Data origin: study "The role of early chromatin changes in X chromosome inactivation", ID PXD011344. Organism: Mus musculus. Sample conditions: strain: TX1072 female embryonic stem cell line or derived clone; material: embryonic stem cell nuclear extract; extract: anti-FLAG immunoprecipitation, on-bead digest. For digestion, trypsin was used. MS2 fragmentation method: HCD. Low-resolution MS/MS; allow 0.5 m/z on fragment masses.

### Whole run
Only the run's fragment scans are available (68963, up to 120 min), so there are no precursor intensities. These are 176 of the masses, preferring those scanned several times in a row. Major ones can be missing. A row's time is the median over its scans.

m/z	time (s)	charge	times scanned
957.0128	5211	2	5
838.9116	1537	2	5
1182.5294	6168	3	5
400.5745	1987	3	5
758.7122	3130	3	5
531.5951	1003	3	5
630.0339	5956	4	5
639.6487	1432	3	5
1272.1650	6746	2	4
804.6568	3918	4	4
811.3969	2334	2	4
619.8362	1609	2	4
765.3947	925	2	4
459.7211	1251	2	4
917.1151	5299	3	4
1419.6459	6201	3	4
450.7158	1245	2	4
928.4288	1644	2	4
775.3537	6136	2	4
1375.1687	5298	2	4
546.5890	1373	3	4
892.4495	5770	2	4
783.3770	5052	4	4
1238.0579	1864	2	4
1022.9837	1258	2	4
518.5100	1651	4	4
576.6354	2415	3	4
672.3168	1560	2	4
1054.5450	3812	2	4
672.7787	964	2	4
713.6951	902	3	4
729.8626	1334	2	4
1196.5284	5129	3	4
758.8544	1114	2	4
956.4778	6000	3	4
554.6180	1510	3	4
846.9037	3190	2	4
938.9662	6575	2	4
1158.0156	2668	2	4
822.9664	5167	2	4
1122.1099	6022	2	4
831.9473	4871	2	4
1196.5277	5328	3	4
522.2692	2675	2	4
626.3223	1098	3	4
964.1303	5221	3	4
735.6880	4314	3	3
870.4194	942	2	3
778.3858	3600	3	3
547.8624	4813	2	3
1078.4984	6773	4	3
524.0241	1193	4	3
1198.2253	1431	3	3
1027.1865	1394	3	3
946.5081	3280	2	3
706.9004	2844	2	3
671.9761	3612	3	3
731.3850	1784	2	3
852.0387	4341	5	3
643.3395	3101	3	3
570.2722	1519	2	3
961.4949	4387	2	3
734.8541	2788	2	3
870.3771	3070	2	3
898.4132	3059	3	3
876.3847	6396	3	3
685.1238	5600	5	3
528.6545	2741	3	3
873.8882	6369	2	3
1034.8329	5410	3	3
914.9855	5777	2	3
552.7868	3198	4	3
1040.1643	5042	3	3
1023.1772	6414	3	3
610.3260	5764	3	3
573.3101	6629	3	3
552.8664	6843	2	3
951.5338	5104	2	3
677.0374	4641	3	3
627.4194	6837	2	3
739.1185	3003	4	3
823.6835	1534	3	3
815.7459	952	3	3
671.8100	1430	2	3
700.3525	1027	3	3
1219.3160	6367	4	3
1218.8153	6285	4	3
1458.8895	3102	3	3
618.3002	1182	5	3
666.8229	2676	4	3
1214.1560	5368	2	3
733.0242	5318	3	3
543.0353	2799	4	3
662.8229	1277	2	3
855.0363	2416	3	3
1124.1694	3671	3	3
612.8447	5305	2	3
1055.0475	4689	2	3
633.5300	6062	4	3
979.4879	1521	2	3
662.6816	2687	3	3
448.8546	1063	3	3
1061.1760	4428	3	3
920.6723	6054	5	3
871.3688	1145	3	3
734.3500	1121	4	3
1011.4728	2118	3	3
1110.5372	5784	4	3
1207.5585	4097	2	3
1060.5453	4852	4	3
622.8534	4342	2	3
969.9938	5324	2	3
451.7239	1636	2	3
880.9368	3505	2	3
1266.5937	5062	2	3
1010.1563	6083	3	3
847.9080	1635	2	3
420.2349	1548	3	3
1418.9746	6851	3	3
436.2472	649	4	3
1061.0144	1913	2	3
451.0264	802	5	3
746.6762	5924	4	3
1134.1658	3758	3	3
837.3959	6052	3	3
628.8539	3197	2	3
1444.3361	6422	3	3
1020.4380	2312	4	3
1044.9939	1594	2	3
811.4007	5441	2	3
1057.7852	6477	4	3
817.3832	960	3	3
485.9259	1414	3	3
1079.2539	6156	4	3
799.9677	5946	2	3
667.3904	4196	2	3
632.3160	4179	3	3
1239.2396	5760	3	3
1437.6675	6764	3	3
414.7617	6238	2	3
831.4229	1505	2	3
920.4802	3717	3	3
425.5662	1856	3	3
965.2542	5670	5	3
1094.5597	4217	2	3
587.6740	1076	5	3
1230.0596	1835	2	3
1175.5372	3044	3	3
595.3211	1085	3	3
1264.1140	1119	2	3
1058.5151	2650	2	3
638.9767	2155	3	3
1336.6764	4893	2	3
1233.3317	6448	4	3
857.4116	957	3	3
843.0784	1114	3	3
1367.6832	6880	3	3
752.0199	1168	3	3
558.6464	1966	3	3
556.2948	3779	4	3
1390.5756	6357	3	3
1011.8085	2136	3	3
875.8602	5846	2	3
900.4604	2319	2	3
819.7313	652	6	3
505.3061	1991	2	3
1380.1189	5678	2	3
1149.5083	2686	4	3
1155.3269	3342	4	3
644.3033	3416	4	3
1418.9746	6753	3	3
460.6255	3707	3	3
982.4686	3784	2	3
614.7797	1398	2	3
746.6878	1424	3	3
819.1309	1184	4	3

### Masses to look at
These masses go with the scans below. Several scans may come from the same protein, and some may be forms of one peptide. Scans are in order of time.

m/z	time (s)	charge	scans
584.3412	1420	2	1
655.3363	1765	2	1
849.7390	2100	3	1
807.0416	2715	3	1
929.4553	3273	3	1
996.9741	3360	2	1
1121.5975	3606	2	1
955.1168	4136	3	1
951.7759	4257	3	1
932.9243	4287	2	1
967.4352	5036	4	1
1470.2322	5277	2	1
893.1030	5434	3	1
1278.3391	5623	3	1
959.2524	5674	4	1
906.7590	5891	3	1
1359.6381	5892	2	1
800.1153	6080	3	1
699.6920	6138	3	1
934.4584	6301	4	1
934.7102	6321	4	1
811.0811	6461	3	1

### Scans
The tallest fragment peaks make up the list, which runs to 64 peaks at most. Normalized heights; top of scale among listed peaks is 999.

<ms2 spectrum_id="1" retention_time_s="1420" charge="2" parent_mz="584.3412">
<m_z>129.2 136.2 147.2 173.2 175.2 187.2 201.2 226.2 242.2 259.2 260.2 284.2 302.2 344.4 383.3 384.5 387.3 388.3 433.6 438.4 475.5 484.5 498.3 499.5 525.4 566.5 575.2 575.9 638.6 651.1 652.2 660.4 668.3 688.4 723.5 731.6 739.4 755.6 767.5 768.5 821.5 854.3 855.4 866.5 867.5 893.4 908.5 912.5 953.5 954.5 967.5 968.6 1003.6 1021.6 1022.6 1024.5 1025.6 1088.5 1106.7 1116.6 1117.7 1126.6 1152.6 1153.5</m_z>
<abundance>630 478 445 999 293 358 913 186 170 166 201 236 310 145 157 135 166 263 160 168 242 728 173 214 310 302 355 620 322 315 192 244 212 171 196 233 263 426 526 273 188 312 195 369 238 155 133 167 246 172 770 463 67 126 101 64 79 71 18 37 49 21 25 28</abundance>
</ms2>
Proposed peptide: AETVELHKLK
How sure: 99%
From: SAP domain-containing ribonucleoprotein (Sarnp, Q9D1J3)
Assignments:
- 147.2: y1
- 260.2: y2
- 388.3: y3
- 525.4: y4
- 638.6: y5
- 767.5: y6
- 866.5: y7
- 967.5: y8
- 484.5: y8^2
- 201.2: b2
- 302.2: b3
- 908.5: b8
- 1021.6: b9
- 129.2: y1-H2O
- 242.2: y2-H2O
- 475.5: y8-H2O^2
- 284.2: b3-H2O
- 383.3: b4-H2O
- 1003.6: b9-H2O
- 173.2: a2
- 575.2: p-H2O^2
- 768.5: y6 13C
- 867.5: y7 13C
- 968.6: y8 13C
- 1022.6: b9 13C

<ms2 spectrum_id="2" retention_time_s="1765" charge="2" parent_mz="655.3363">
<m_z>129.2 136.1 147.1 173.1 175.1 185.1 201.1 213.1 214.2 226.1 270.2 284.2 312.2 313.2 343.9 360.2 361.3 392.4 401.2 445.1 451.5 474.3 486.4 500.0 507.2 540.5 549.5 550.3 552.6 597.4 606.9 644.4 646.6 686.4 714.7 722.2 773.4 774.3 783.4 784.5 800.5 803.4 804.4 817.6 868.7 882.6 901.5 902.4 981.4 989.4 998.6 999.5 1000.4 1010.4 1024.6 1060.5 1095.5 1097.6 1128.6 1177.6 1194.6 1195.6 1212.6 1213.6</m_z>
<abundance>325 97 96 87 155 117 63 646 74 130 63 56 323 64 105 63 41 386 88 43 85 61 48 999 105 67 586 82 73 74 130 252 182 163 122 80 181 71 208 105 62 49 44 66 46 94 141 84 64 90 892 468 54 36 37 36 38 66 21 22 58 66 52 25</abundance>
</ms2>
Proposed peptide: PDVPKEHFGQR
How sure: 99%
From: Dedicator of cytokinesis protein 7 (Dock7, Q8R1A4)
Assignments:
- 175.1: y1
- 360.2: y3
- 507.2: y4
- 644.4: y5
- 773.4: y6
- 901.5: y7
- 451.5: y7^2
- 998.6: y8
- 500.0: y8^2
- 1097.6: y9
- 549.5: y9^2
- 1212.6: y10
- 606.9: y10^2
- 213.1: b2
- 312.2: b3
- 803.4: b7
- 981.4: y8-NH3
- 1194.6: y10-H2O
- 1195.6: y10-NH3
- 185.1: a2
- 284.2: a3
- 646.6: p-H2O^2
- 774.3: y6 13C
- 902.4: y7 13C
- 999.5: y8 13C
- 1213.6: y10 13C

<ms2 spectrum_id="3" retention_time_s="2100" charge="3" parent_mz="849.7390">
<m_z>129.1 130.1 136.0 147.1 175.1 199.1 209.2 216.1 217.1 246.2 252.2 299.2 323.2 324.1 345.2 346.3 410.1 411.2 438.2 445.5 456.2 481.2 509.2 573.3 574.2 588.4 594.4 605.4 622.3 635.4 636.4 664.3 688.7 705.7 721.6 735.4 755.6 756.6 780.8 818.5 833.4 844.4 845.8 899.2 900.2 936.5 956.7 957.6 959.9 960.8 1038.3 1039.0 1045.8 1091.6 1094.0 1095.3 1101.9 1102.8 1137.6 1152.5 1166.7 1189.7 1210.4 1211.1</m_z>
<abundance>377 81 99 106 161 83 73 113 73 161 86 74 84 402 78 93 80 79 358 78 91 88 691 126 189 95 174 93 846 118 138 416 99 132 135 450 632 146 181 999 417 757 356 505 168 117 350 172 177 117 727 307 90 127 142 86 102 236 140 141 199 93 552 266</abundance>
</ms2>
Proposed peptide: KSEQYDTADVPTYEEVTPYRR
How sure: 90%
From: MAGUK p55 subfamily member 7 (Mpp7, G5E8S8)
Assignments:
- 175.1: y1
- 705.7: y11^2
- 755.6: y12^2
- 899.2: y15^2
- 956.7: y16^2
- 1101.9: y18^2
- 735.4: y18^3
- 1166.7: y19^2
- 1210.4: y20^2
- 216.1: b2
- 345.2: b3
- 636.4: b5
- 1137.6: b10
- 573.3: y4-H2O
- 199.1: b2-NH3
- 456.2: b4-NH3
- 1038.3: y17^2 or b9
- 136.0: imm Y

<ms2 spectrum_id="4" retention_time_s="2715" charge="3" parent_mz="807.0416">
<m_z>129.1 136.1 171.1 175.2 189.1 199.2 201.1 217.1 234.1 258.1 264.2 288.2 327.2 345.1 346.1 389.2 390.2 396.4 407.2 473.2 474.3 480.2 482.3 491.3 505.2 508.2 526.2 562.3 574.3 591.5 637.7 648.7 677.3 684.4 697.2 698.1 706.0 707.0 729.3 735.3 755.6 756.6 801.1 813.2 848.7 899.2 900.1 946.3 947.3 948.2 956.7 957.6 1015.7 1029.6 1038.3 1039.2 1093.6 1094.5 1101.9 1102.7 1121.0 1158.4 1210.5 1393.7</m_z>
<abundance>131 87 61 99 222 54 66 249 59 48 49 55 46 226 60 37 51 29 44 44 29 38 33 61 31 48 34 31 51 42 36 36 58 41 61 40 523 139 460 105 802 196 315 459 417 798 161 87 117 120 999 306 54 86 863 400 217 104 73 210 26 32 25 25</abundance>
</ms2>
Compared with scan 3, the neutral mass is about 128.09 Da lighter. Shared peaks include scan 3's y1, y11^2, y12^2, y15^2, y16^2 and y18^3. Shifted by that mass, divided by the ion's charge: that scan's b3 to 217.1 (b2 here), b5 to 508.2 (b4 here), y18^2 to 1038.3 (y17^2 here).
Proposed peptide: SEQYDTADVPTYEEVTPYRR
How sure: 99%
From: MAGUK p55 subfamily member 7 (Mpp7, G5E8S8)
Assignments:
- 175.2: y1
- 591.5: y4
- 396.4: y6^2
- 706.0: y11^2
- 755.6: y12^2
- 813.2: y13^2
- 848.7: y14^2
- 899.2: y15^2
- 956.7: y16^2
- 1038.3: y17^2
- 735.3: y18^3
- 217.1: b2
- 345.1: b3
- 508.2: b4
- 574.3: y4-NH3
- 1393.7: y11-NH3
- 199.2: b2-H2O
- 327.2: b3-H2O
- 491.3: b4-NH3
- 189.1: a2
- 480.2: a4
- 801.1: p-H2O^3
- 136.1: imm Y

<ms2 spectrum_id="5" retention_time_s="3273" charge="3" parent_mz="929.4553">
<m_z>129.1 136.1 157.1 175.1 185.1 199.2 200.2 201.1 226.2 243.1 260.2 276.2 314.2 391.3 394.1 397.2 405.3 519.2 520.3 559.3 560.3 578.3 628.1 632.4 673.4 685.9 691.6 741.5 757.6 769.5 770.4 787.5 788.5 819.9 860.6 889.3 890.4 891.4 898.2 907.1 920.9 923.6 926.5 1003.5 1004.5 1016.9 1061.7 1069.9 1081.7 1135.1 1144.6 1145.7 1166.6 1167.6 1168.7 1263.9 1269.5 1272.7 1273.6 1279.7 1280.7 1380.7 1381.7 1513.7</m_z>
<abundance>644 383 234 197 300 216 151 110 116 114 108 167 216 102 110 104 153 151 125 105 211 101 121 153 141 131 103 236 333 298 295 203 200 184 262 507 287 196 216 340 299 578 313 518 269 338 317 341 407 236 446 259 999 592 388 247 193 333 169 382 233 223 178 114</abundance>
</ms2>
Proposed peptide: IISSRDDQGTAKPFTEEDFQEMIK picked at isotope +1
How sure: 98%
From: MAGUK p55 subfamily member 7 (Mpp7, G5E8S8)
Assignments:
- 260.2: y2
- 391.3: y3
- 1269.5: y10
- 1513.7: y12
- 757.6: y12^2
- 314.2: b3
- 787.5: b7
- 394.1: b7^2
- 1144.6: b11
- 1272.7: b12
- 1069.9: b19^2
- 1263.9: b22^2
- 129.1: y1-H2O
- 769.5: b7-H2O
- 628.1: b12-H2O^2
- 199.2: a2
- 1145.7: b11 13C
- 1273.6: b12 13C

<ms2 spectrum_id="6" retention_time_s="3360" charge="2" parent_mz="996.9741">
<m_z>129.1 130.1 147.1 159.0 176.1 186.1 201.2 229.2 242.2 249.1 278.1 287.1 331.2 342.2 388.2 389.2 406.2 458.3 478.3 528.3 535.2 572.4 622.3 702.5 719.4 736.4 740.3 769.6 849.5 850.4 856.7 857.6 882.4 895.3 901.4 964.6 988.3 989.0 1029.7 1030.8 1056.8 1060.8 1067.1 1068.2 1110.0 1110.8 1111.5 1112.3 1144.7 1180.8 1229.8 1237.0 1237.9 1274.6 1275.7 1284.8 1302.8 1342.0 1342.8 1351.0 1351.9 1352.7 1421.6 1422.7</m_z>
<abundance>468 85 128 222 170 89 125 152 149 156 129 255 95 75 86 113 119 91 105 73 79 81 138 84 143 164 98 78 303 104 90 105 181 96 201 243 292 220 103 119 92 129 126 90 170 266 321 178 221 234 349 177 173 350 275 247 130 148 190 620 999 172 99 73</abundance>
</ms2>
Proposed peptide: KISENFYFDLNSEQMK
How sure: 99%
From: Dedicator of cytokinesis protein 7 (Dock7, Q8R1A4)
Assignments:
- 147.1: y1
- 278.1: y2
- 406.2: y3
- 535.2: y4
- 622.3: y5
- 736.4: y6
- 849.5: y7
- 964.6: y8
- 1111.5: y9
- 1274.6: y10
- 1421.6: y11
- 242.2: b2
- 458.3: b4
- 572.4: b5
- 719.4: b6
- 882.4: b7
- 1029.7: b8
- 1144.7: b9
- 129.1: y1-H2O
- 388.2: y3-H2O
- 389.2: y3-NH3
- 702.5: b6-NH3
- 988.3: p-H2O^2
- 850.4: y7 13C
- 1112.3: y9 13C
- 1275.7: y10 13C
- 1422.7: y11 13C

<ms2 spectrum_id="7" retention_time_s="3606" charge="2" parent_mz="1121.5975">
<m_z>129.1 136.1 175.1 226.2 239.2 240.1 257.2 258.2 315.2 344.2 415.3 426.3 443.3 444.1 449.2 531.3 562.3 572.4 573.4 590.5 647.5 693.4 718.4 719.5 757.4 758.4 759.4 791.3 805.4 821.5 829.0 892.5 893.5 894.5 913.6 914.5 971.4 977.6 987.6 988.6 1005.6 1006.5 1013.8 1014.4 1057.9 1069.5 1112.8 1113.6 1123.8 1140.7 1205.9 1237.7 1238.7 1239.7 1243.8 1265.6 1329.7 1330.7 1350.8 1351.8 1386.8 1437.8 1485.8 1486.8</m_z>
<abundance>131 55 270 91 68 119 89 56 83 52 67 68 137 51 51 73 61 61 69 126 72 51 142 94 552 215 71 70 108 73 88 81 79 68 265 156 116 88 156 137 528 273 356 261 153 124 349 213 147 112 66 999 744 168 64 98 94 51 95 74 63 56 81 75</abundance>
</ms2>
Proposed peptide: KQSVFGASSLPAGVGVPEQLDR
How sure: 99%
From: Inositol 1,4,5-trisphosphate-gated calcium channel ITPR3 (Itpr3, P70227)
Assignments:
- 175.1: y1
- 531.3: y4
- 757.4: y6
- 913.6: y8
- 1069.5: y10
- 1140.7: y11
- 1237.7: y12
- 1350.8: y13
- 1437.8: y14
- 1057.9: y21^2
- 257.2: b2
- 344.2: b3
- 443.3: b4
- 590.5: b5
- 647.5: b6
- 718.4: b7
- 805.4: b8
- 892.5: b9
- 1005.6: b10
- 1329.7: b14
- 1386.8: b15
- 1485.8: b16
- 239.2: b2-H2O
- 240.1: b2-NH3
- 426.3: b4-NH3
- 572.4: b5-H2O
- 573.4: b5-NH3
- 987.6: b10-H2O
- 415.3: a4
- 977.6: a10
- 1112.8: p-H2O^2
- 444.1: b4 13C
- 758.4: y6 13C
- 914.5: y8 13C
- 1006.5: b10 13C
- 1238.7: y12 13C
- 1330.7: b14 13C
- 1351.8: y13 13C
- 1486.8: b16 13C

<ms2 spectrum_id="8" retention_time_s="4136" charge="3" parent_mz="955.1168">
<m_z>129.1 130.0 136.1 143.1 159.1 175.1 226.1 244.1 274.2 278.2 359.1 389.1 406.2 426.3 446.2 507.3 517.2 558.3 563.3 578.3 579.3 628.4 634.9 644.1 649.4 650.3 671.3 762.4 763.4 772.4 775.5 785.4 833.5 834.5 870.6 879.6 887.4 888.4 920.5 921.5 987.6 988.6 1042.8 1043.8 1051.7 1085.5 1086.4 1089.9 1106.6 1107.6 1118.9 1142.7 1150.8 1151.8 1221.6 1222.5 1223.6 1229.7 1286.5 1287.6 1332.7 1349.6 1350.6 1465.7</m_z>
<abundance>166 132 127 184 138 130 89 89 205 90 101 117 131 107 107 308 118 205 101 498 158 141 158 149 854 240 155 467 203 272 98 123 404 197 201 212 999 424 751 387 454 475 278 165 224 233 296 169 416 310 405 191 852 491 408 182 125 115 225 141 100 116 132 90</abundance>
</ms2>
Proposed peptide: SGARGELTDPTGSGLDQDWSAIAATQCR
How sure: 99%
From: Inositol 1,4,5-trisphosphate-gated calcium channel ITPR3 (Itpr3, P70227)
Assignments:
- 175.1: y1
- 278.2: y2
- 406.2: y3
- 507.3: y4
- 578.3: y5
- 649.4: y6
- 762.4: y7
- 833.5: y8
- 920.5: y9
- 1106.6: y10
- 1221.6: y11
- 1349.6: y12
- 558.3: b6
- 671.3: b7
- 772.4: b8
- 887.4: b9
- 1085.5: b11
- 1142.7: b12
- 644.1: b14^2
- 879.6: b18^2
- 1051.7: b21^2
- 389.1: y3-NH3
- 1332.7: y12-NH3
- 634.9: b14-H2O^2
- 870.6: b18-H2O^2
- 1229.7: b13 or b25^2
- 159.1: imm W
- 579.3: y5 13C
- 650.3: y6 13C
- 763.4: y7 13C
- 834.5: y8 13C
- 888.4: b9 13C
- 921.5: y9 13C
- 1107.6: y10 13C
- 1222.5: y11 13C

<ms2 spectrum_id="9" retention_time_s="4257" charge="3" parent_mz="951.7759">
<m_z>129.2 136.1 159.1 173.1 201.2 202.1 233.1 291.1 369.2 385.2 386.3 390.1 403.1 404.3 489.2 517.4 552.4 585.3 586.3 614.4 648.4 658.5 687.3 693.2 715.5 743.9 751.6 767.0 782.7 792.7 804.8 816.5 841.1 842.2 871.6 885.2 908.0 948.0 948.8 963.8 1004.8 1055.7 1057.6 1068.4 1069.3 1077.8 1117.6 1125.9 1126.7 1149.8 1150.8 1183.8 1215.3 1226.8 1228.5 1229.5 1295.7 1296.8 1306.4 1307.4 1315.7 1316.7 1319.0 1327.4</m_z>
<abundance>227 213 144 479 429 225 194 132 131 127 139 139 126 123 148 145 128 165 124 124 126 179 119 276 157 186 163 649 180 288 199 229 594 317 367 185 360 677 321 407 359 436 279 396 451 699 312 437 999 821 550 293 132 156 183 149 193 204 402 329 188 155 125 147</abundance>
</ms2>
Proposed peptide: SLSNSNPDISGTPTS[Phospho]PDDEVRSIIGSK
How sure: 90%
Also possible: SLSNSNPDISGTPT[Phospho]SPDDEVRSIIGSK, probability 5%
From: Dedicator of cytokinesis protein 7 (Dock7, Q8R1A4)
Assignments for the leading candidate:
- 291.1: y3
- 517.4: y5
- 552.4: y10^2
- 1315.7: y12
- 658.5: y12^2
- 792.7: y14^2
- 841.1: y15^2
- 963.8: y18^2
- 1077.8: y20^2
- 1226.8: y23^2
- 1327.4: y25^2
- 201.2: b2
- 489.2: b5
- 129.2: y1-H2O
- 386.3: y4-H2O
- 693.2: y13-H3PO4^2
- 385.2: b4-NH3
- 585.3: b6-H2O
- 173.1: a2
- 1125.9: b21^2 or y21^2
- 1316.7: y12 13C

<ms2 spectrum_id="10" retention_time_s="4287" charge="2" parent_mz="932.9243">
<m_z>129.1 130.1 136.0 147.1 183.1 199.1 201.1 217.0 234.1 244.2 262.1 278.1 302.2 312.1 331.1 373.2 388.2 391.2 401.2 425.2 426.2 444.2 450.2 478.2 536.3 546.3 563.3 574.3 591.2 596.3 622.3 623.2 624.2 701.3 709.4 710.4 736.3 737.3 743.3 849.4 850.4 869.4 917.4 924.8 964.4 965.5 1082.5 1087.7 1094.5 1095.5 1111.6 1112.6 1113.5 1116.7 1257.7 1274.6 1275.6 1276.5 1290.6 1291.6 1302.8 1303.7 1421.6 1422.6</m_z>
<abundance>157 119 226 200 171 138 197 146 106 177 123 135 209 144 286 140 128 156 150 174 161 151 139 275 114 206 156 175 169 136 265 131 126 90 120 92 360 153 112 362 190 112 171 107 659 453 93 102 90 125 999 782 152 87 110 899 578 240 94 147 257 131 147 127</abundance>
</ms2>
Against scan 6, this peptide measures about 128.10 Da lighter. Shared peaks include that scan's y2, y5, y6, y7, y8, y9, y10 and y11. Shifted by that mass: that scan's b5 to 444.2 (b4 here), b6 to 591.2 (b5 here).
Proposed peptide: ISENFYFDLNSEQMK
How sure: 99%
From: Dedicator of cytokinesis protein 7 (Dock7, Q8R1A4)
Assignments:
- 147.1: y1
- 278.1: y2
- 622.3: y5
- 736.3: y6
- 849.4: y7
- 425.2: y7^2
- 964.4: y8
- 1111.6: y9
- 1274.6: y10
- 1421.6: y11
- 201.1: b2
- 444.2: b4
- 591.2: b5
- 129.1: y1-H2O
- 388.2: y3-H2O
- 1094.5: y9-NH3
- 183.1: b2-H2O
- 312.1: b3-H2O
- 574.3: b5-NH3
- 302.2: a3
- 563.3: a5
- 136.0: imm Y
- 623.2: y5 13C
- 850.4: y7 13C
- 965.5: y8 13C
- 1112.6: y9 13C
- 1275.6: y10 13C
- 1422.6: y11 13C

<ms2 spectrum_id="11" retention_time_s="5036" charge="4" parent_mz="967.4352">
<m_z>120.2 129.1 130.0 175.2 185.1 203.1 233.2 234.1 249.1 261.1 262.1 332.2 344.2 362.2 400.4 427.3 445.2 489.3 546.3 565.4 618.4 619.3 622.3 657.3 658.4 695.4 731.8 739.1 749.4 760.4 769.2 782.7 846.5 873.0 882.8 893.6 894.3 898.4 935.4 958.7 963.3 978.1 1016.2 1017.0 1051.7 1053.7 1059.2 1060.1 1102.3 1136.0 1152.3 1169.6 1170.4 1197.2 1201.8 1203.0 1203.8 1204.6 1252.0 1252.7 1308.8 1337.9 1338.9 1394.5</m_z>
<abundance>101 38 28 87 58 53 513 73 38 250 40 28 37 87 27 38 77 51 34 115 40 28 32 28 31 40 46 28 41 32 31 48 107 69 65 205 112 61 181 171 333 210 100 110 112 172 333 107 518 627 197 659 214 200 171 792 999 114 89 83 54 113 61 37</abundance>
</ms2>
Proposed peptide: LFTTTEQDEQGSKVSDFFDQSSFLHNEMEWQR
How sure: 99%
From: Inositol 1,4,5-trisphosphate-gated calcium channel ITPR3 (Itpr3, P70227)
Assignments:
- 175.2: y1
- 489.3: y3
- 618.4: y4
- 749.4: y5
- 565.4: y8^2
- 739.1: y11^2
- 846.5: y13^2
- 1201.8: y19^2
- 1337.9: y22^2
- 1016.2: y25^3
- 1059.2: y26^3
- 1102.3: y27^3
- 1136.0: y28^3
- 1169.6: y29^3
- 1203.0: y30^3
- 1252.0: y31^3
- 261.1: b2
- 362.2: b3
- 344.2: b3-H2O
- 445.2: b4-H2O
- 546.3: b5-H2O
- 233.2: a2
- 1152.3: y18^2 or b20^2
- 963.3: p-H2O^4
- 120.2: imm F

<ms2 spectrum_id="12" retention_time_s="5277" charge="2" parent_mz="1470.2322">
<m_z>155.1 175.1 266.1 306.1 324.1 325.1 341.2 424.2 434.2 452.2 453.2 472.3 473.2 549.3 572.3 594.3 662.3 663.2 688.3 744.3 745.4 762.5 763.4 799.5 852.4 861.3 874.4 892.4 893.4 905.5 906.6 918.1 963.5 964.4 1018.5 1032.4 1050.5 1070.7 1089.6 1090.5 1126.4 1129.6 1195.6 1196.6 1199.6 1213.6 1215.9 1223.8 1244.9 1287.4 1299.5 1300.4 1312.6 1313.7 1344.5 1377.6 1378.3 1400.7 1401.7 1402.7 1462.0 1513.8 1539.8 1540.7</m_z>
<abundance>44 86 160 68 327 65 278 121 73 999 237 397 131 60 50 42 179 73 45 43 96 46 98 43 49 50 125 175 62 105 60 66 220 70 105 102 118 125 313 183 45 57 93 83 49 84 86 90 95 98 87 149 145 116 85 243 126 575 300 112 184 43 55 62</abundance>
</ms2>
Proposed peptide: ADHQPLTEASYVNLPTIALCNTDSPLR
How sure: 99%
From: Small ribosomal subunit protein uS2 (Rpsa, P14206)
Assignments:
- 175.1: y1
- 472.3: y4
- 688.3: y6
- 905.5: y8
- 1018.5: y9
- 1089.6: y10
- 1400.7: y13
- 1513.8: y14
- 1244.9: y23^2
- 1377.6: y25^2
- 324.1: b3
- 452.2: b4
- 549.3: b5
- 662.3: b6
- 763.4: b7
- 892.4: b8
- 963.5: b9
- 1050.5: b10
- 1213.6: b11
- 1312.6: b12
- 1539.8: b14
- 306.1: b3-H2O
- 434.2: b4-H2O
- 745.4: b7-H2O
- 874.4: b8-H2O
- 1032.4: b10-H2O
- 1195.6: b11-H2O
- 424.2: a4
- 453.2: b4 13C
- 473.2: y4 13C
- 663.2: b6 13C
- 893.4: b8 13C
- 906.6: y8 13C
- 964.4: b9 13C
- 1090.5: y10 13C
- 1313.7: b12 13C
- 1401.7: y13 13C
- 1540.7: b14 13C

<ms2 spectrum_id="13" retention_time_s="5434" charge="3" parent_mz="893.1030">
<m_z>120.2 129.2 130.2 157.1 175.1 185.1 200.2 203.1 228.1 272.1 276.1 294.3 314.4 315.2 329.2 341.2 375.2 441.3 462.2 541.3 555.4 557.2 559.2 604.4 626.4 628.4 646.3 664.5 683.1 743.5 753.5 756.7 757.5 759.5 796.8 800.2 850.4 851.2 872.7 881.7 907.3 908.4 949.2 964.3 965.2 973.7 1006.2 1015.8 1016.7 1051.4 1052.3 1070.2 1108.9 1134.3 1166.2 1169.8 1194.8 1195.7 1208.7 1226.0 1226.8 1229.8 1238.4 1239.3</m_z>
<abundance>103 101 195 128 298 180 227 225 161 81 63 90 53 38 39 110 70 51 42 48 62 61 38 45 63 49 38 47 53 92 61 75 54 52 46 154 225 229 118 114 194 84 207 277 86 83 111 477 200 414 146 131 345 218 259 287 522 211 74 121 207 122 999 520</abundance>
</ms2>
Proposed peptide: TTSGDDACNLTSFRPATLTVANFFK
How sure: 99%
From: Dedicator of cytokinesis protein 7 (Dock7, Q8R1A4)
Assignments:
- 294.3: y2
- 441.3: y3
- 555.4: y4
- 626.4: y5
- 1208.7: y11
- 683.1: y12^2
- 756.7: y13^2
- 800.2: y14^2
- 850.4: y15^2
- 907.3: y16^2
- 964.3: y17^2
- 1015.8: y18^2
- 1051.4: y19^2
- 1108.9: y20^2
- 1166.2: y21^2
- 1194.8: y22^2
- 796.8: y22^3
- 1238.4: y23^2
- 203.1: b2
- 462.2: b5
- 129.2: y1-H2O
- 130.2: y1-NH3
- 276.1: y2-H2O
- 185.1: b2-H2O
- 272.1: b3-H2O
- 329.2: b4-H2O
- 559.2: b6-H2O
- 175.1: a2
- 120.2: imm F

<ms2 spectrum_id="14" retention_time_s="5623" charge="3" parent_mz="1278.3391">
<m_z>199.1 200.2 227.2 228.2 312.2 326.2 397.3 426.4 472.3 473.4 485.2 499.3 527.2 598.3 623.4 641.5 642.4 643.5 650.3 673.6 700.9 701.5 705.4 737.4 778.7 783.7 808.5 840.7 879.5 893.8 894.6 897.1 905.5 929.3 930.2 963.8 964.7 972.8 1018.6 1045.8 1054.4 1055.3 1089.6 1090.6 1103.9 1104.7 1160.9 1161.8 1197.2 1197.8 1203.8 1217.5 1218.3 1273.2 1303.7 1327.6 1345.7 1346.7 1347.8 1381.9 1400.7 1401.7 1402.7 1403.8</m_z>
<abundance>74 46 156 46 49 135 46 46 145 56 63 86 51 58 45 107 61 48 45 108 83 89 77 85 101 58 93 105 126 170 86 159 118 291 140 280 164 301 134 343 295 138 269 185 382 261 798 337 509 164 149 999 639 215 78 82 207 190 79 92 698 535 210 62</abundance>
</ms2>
Compared with scan 12, this peptide measures about 893.55 Da heavier. The peaks in common include that scan's y4, y8, y9 and y13. Moved by the same mass: that scan's b4 to 1345.7 (b12 here).
Proposed peptide: LLVVTDPRADHQPLTEASYVNLPTIALCNTDSPLR
How sure: 99%
From: Small ribosomal subunit protein uS2 (Rpsa, P14206)
Assignments:
- 472.3: y4
- 905.5: y8
- 1018.6: y9
- 1303.7: y12
- 1400.7: y13
- 700.9: y13^2
- 227.2: b2
- 326.2: b3
- 641.5: b6
- 1345.7: b12
- 673.6: b12^2
- 778.7: b14^2
- 893.8: b16^2
- 929.3: b17^2
- 972.8: b18^2
- 1054.4: b19^2
- 1103.9: b20^2
- 1160.9: b21^2
- 1217.5: b22^2
- 623.4: b6-H2O
- 199.1: a2
- 397.3: a4
- 473.4: y4 13C
- 1346.7: b12 13C
- 1401.7: y13 13C

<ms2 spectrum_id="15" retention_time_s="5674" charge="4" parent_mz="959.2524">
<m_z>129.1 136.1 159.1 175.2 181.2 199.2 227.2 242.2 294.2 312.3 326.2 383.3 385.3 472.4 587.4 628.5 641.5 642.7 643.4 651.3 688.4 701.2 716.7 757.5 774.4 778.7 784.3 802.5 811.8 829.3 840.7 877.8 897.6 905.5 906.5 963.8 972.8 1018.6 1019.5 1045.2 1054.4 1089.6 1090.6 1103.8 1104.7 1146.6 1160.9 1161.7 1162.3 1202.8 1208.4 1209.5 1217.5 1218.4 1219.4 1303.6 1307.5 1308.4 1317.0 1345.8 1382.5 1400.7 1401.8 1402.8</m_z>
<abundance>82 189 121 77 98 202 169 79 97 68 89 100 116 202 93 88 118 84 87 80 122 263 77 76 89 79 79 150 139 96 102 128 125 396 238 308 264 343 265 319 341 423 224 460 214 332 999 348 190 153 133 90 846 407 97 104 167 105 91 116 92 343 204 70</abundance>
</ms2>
Proposed peptide: LLVVTDPRADHQPLTEASYVNLPTIALCNTDSPLR picked at isotope +1
How sure: 60%
Also possible: LLVVTDPRADHQPLTEASYVN[Deamidated]LPTIALCNTDSPLR, probability 10%; LLVVTDPRADHQ[Deamidated]PLTEASYVNLPTIALCNTDSPLR, probability 10%
From: Small ribosomal subunit protein uS2 (Rpsa, P14206), if the peptide is right
Assignments for the leading candidate:
- 175.2: y1
- 385.3: y3
- 472.4: y4
- 587.4: y5
- 294.2: y5^2
- 688.4: y6
- 802.5: y7
- 905.5: y8
- 1018.6: y9
- 1089.6: y10
- 1202.8: y11
- 1303.6: y12
- 1400.7: y13
- 701.2: y13^2
- 757.5: y14^2
- 227.2: b2
- 326.2: b3
- 641.5: b6
- 1345.8: b12
- 778.7: b14^2
- 829.3: b15^2
- 972.8: b18^2
- 1054.4: b19^2
- 1103.8: b20^2
- 1160.9: b21^2
- 774.4: b21^3
- 1217.5: b22^2
- 811.8: b22^3
- 963.8: b18-H2O^2
- 1045.2: b19-H2O^2
- 1208.4: b22-H2O^2
- 199.2: a2
- 136.1: imm Y
- 906.5: y8 13C
- 1019.5: y9 13C
- 1090.6: y10 13C
- 1401.8: y13 13C

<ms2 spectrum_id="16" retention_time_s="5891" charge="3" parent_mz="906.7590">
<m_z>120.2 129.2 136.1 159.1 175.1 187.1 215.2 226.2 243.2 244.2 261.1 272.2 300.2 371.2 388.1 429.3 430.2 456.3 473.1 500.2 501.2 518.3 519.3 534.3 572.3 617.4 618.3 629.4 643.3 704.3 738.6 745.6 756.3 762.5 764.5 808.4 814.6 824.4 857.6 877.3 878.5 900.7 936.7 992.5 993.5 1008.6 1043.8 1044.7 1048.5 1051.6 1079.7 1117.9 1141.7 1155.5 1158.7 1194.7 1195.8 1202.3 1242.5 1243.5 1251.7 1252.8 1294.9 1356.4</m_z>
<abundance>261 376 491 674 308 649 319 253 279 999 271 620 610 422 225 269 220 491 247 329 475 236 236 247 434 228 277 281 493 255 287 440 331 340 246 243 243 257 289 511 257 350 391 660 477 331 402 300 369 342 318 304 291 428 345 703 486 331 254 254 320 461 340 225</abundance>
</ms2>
Proposed peptide: SVLFAVGSALVNCTNSYDYEEPDPK
How sure: 99%
From: Protein unc-45 homolog A (Unc45a, Q99KD5)
Assignments:
- 244.2: y2
- 456.3: y4
- 877.3: y7
- 992.5: y8
- 1155.5: y9
- 1242.5: y10
- 1051.6: y19^2
- 187.1: b2
- 300.2: b3
- 518.3: b5
- 617.4: b6
- 1158.7: b12
- 129.2: y1-H2O
- 226.2: y2-H2O
- 429.3: b4-H2O
- 159.1: a2
- 272.2: a3
- 120.2: imm F
- 136.1: imm Y
- 878.5: y7 13C
- 993.5: y8 13C

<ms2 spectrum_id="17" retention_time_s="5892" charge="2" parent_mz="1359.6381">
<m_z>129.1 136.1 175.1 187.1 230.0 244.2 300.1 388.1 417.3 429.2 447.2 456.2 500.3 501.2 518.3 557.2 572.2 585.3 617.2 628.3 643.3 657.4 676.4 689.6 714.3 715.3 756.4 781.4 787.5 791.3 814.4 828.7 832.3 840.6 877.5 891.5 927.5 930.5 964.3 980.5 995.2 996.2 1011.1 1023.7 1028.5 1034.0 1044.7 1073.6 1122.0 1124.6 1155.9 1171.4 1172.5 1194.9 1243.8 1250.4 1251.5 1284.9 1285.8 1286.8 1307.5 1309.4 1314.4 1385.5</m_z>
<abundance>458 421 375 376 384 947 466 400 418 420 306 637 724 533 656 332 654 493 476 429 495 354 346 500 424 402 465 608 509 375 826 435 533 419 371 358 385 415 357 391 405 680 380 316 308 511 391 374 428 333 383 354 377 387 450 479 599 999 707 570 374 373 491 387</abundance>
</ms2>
The same neutral mass as scan 16, in a different charge state and at about the same time. The peaks in common include scan 16's b2, b3, b5, y2, y4 and y7.
Proposed peptide: SVLFAVGSALVNCTNSYDYEEPDPK
How sure: 99%
From: Protein unc-45 homolog A (Unc45a, Q99KD5)
Assignments:
- 244.2: y2
- 456.2: y4
- 585.3: y5
- 714.3: y6
- 877.5: y7
- 187.1: b2
- 300.1: b3
- 447.2: b4
- 518.3: b5
- 832.3: b9
- 1044.7: b11
- 129.1: y1-H2O
- 429.2: b4-H2O
- 500.3: b5-H2O
- 814.4: b9-H2O
- 927.5: b10-H2O
- 136.1: imm Y

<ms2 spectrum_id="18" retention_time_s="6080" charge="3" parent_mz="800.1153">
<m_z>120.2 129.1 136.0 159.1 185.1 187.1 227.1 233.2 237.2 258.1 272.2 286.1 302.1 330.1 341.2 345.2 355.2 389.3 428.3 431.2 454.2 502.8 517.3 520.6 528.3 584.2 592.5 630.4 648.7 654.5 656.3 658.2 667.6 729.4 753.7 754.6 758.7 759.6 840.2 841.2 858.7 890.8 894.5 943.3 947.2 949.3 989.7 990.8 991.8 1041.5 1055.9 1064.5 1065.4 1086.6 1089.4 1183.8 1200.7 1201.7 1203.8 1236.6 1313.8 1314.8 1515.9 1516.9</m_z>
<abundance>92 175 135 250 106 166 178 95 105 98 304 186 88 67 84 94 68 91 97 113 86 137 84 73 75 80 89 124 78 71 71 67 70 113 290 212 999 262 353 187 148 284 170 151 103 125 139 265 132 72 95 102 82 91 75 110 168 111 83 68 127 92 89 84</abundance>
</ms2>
Proposed peptide: SAIFSITYPSQDVFLVIKLEK
How sure: 99%
From: Dedicator of cytokinesis protein 7 (Dock7, Q8R1A4)
Assignments:
- 389.3: y3
- 517.3: y4
- 630.4: y5
- 729.4: y6
- 989.7: y8
- 1203.8: y10
- 1515.9: y13
- 758.7: y13^2
- 840.2: y14^2
- 890.8: y15^2
- 947.2: y16^2
- 990.8: y17^2
- 1064.5: y18^2
- 159.1: b2
- 272.2: b3
- 129.1: y1-H2O
- 258.1: y2-H2O
- 120.2: imm F
- 136.0: imm Y
- 1516.9: y13 13C

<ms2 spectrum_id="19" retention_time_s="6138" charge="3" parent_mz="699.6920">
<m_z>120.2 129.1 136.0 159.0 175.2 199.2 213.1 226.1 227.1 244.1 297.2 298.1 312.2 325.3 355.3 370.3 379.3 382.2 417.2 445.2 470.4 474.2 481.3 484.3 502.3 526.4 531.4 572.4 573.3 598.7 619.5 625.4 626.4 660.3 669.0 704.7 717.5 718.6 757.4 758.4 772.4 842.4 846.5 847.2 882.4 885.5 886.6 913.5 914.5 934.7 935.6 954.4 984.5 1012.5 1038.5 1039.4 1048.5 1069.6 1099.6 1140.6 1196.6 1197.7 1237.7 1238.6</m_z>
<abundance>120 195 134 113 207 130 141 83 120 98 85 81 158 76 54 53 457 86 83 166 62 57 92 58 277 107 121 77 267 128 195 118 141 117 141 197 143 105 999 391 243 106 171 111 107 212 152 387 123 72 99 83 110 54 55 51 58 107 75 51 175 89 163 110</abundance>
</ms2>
Against scan 7, the neutral mass is about 145.13 Da lighter. Shared peaks include that scan's y1, y4, y6, y8, y10, y11 and y12. Shifted by that mass: scan 7's b3 to 199.2 (b2 here), b5 to 445.2 (b4 here), b6 to 502.3 (b5 here), b7 to 573.3 (b6 here).
Proposed peptide: [Gln->pyro-Glu]-QSVFGASSLPAGVGVPEQLDR
How sure: 99%
From: Inositol 1,4,5-trisphosphate-gated calcium channel ITPR3 (Itpr3, P70227)
Assignments:
- 175.2: y1
- 531.4: y4
- 757.4: y6
- 379.3: y6^2
- 913.5: y8
- 1012.5: y9
- 1069.6: y10
- 1140.6: y11
- 1237.7: y12
- 619.5: y12^2
- 199.2: b2
- 445.2: b4
- 502.3: b5
- 573.3: b6
- 526.4: y10-H2O^2
- 984.5: y20-H2O^2
- 484.3: b5-H2O
- 842.4: b9-H2O
- 470.4: b10-H2O^2
- 417.2: a4
- 474.2: a5
- 660.3: y5 or b7
- 120.2: imm F
- 758.4: y6 13C
- 914.5: y8 13C
- 1238.6: y12 13C

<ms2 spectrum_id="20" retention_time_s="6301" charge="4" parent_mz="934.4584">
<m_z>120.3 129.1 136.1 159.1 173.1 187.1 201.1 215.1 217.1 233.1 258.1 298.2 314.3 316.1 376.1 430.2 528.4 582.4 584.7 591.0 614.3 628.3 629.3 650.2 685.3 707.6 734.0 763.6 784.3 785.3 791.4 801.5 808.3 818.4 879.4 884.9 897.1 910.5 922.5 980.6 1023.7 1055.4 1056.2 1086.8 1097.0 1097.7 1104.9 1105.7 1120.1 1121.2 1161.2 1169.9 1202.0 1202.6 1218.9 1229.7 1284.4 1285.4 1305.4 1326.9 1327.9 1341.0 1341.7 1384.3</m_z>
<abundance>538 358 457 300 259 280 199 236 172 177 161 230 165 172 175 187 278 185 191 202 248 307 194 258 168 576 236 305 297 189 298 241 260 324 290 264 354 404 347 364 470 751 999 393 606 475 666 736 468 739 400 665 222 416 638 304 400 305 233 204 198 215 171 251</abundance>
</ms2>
Proposed peptide: MPFAWTAIHLMNIVSSAGSLERDSTEVEISTGER
How sure: 90%
From: Dedicator of cytokinesis protein 7 (Dock7, Q8R1A4)
Assignments:
- 791.4: y7
- 1104.9: y21^2
- 1218.9: y23^2
- 1284.4: y24^2
- 1341.0: y25^2
- 1097.0: y30^3
- 1169.9: y32^3
- 1202.0: y33^3
- 376.1: b3
- 528.4: b9^2
- 584.7: b10^2
- 650.2: b11^2
- 707.6: b12^2
- 201.1: a2
- 1055.4: b9 or y20^2
- 120.3: imm F
- 159.1: imm W

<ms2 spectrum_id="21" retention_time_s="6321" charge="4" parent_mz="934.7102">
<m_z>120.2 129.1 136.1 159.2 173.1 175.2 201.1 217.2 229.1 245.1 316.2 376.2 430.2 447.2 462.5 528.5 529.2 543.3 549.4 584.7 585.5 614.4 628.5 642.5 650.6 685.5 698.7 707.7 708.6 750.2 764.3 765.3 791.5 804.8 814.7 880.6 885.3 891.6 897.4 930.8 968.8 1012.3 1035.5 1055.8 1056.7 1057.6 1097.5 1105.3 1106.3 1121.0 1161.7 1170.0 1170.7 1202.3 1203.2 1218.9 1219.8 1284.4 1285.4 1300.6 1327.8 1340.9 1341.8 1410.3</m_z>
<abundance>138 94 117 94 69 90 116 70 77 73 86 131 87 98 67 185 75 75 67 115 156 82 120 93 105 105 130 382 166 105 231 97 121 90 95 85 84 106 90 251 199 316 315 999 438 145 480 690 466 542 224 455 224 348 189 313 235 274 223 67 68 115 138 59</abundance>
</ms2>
Proposed peptide: MPFAWTAIHLMNIVSSAGSLERDSTEVEISTGER picked at isotope +1
How sure: 60%
Also possible: MPFAWTAIHLMN[Deamidated]IVSSAGSLERDSTEVEISTGER, probability 5%
From: Dedicator of cytokinesis protein 7 (Dock7, Q8R1A4), if the peptide is right
Assignments for the leading candidate:
- 175.2: y1
- 462.5: y4
- 549.4: y5
- 791.5: y7
- 968.8: y18^2
- 1012.3: y19^2
- 1055.8: y20^2
- 1105.3: y21^2
- 1161.7: y22^2
- 1218.9: y23^2
- 1284.4: y24^2
- 1340.9: y25^2
- 1170.0: y32^3
- 1202.3: y33^3
- 229.1: b2
- 376.2: b3
- 447.2: b4
- 528.5: b9^2
- 584.7: b10^2
- 650.6: b11^2
- 707.7: b12^2
- 764.3: b13^2
- 201.1: a2
- 120.2: imm F
- 159.2: imm W

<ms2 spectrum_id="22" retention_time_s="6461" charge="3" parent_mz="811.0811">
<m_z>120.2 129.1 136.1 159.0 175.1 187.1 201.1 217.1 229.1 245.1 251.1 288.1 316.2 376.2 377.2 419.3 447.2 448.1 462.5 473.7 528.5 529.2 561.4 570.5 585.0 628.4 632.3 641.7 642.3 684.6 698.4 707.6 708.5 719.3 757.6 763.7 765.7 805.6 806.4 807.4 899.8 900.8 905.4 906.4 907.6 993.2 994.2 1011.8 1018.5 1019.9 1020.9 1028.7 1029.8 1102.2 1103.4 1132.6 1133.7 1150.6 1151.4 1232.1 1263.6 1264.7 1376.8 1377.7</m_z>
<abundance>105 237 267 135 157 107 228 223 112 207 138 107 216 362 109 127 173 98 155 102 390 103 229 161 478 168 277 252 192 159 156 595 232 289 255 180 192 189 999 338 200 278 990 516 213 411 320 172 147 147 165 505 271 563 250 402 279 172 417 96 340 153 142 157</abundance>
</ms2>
Against scan 20, the neutral mass is about 1303.58 Da lighter. Shared peaks include scan 20's b3, b9^2, b10^2 and b12^2.
Proposed peptide: MPFAWTAIHLMNIVSSAGSLER
How sure: 99%
From: Dedicator of cytokinesis protein 7 (Dock7, Q8R1A4)
Assignments:
- 175.1: y1
- 561.4: y5
- 632.3: y6
- 719.3: y7
- 806.4: y8
- 905.4: y9
- 1018.5: y10
- 1132.6: y11
- 1263.6: y12
- 1376.8: y13
- 757.6: y14^2
- 993.2: y18^2
- 1028.7: y19^2
- 1102.2: y20^2
- 229.1: b2
- 376.2: b3
- 447.2: b4
- 528.5: b9^2
- 585.0: b10^2
- 707.6: b12^2
- 900.8: b16^2
- 698.4: b12-H2O^2
- 201.1: a2
- 1150.6: y21^2 or b10-H2O
- 120.2: imm F
- 159.0: imm W
- 377.2: b3 13C
- 807.4: y8 13C
- 906.4: y9 13C
- 1133.7: y11 13C
- 1264.7: y12 13C

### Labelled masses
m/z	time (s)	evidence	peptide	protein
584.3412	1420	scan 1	AETVELHKLK	Sarnp
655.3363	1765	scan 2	PDVPKEHFGQR	Dock7
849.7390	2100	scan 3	KSEQYDTADVPTYEEVTPYRR	Mpp7
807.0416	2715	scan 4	SEQYDTADVPTYEEVTPYRR	Mpp7
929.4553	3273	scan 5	IISSRDDQGTAKPFTEEDFQEMIK picked at isotope +1	Mpp7
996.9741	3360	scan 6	KISENFYFDLNSEQMK	Dock7
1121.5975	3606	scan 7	KQSVFGASSLPAGVGVPEQLDR	Itpr3
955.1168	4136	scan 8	SGARGELTDPTGSGLDQDWSAIAATQCR	Itpr3
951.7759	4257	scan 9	SLSNSNPDISGTPTS[Phospho]PDDEVRSIIGSK (site uncertain)	Dock7
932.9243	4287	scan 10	ISENFYFDLNSEQMK	Dock7
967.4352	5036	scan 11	LFTTTEQDEQGSKVSDFFDQSSFLHNEMEWQR	Itpr3
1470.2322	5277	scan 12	ADHQPLTEASYVNLPTIALCNTDSPLR	Rpsa
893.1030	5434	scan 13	TTSGDDACNLTSFRPATLTVANFFK	Dock7
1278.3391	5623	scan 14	LLVVTDPRADHQPLTEASYVNLPTIALCNTDSPLR	Rpsa
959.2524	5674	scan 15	LLVVTDPRADHQPLTEASYVNLPTIALCNTDSPLR picked at isotope +1 (uncertain)	Rpsa, if the peptide is right
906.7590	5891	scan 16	SVLFAVGSALVNCTNSYDYEEPDPK	Unc45a
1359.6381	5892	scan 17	SVLFAVGSALVNCTNSYDYEEPDPK	Unc45a
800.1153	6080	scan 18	SAIFSITYPSQDVFLVIKLEK	Dock7
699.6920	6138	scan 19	[Gln->pyro-Glu]-QSVFGASSLPAGVGVPEQLDR	Itpr3
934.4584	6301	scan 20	MPFAWTAIHLMNIVSSAGSLERDSTEVEISTGER	Dock7
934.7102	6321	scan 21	MPFAWTAIHLMNIVSSAGSLERDSTEVEISTGER picked at isotope +1 (uncertain)	Dock7, if the peptide is right
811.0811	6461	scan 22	MPFAWTAIHLMNIVSSAGSLER	Dock7

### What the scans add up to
- Scans 2, 6, 9, 10, 13, 18, 20 and 22: 8 peptides of Dedicator of cytokinesis protein 7 (Dock7, Q8R1A4). These scans cover residues 254-264, 295-310, 328-348, 396-429, 450-474 and 896-922 of its 2130 residues. Scan 21 may belong here too.
- Scans 3, 4 and 5: 3 peptides of MAGUK p55 subfamily member 7 (Mpp7, G5E8S8). These scans cover residues 342-362 and 503-526 of its 576 residues.
- Scans 7, 8, 11 and 19: 4 peptides of Inositol 1,4,5-trisphosphate-gated calcium channel ITPR3 (Itpr3, P70227). These scans cover residues 932-953, 1700-1727 and 2154-2185 of its 2670 residues.
- Scans 12 and 14: 2 peptides of Small ribosomal subunit protein uS2 (Rpsa, P14206). These scans cover residues 121-155 of its 295 residues. Scan 15 may belong here too.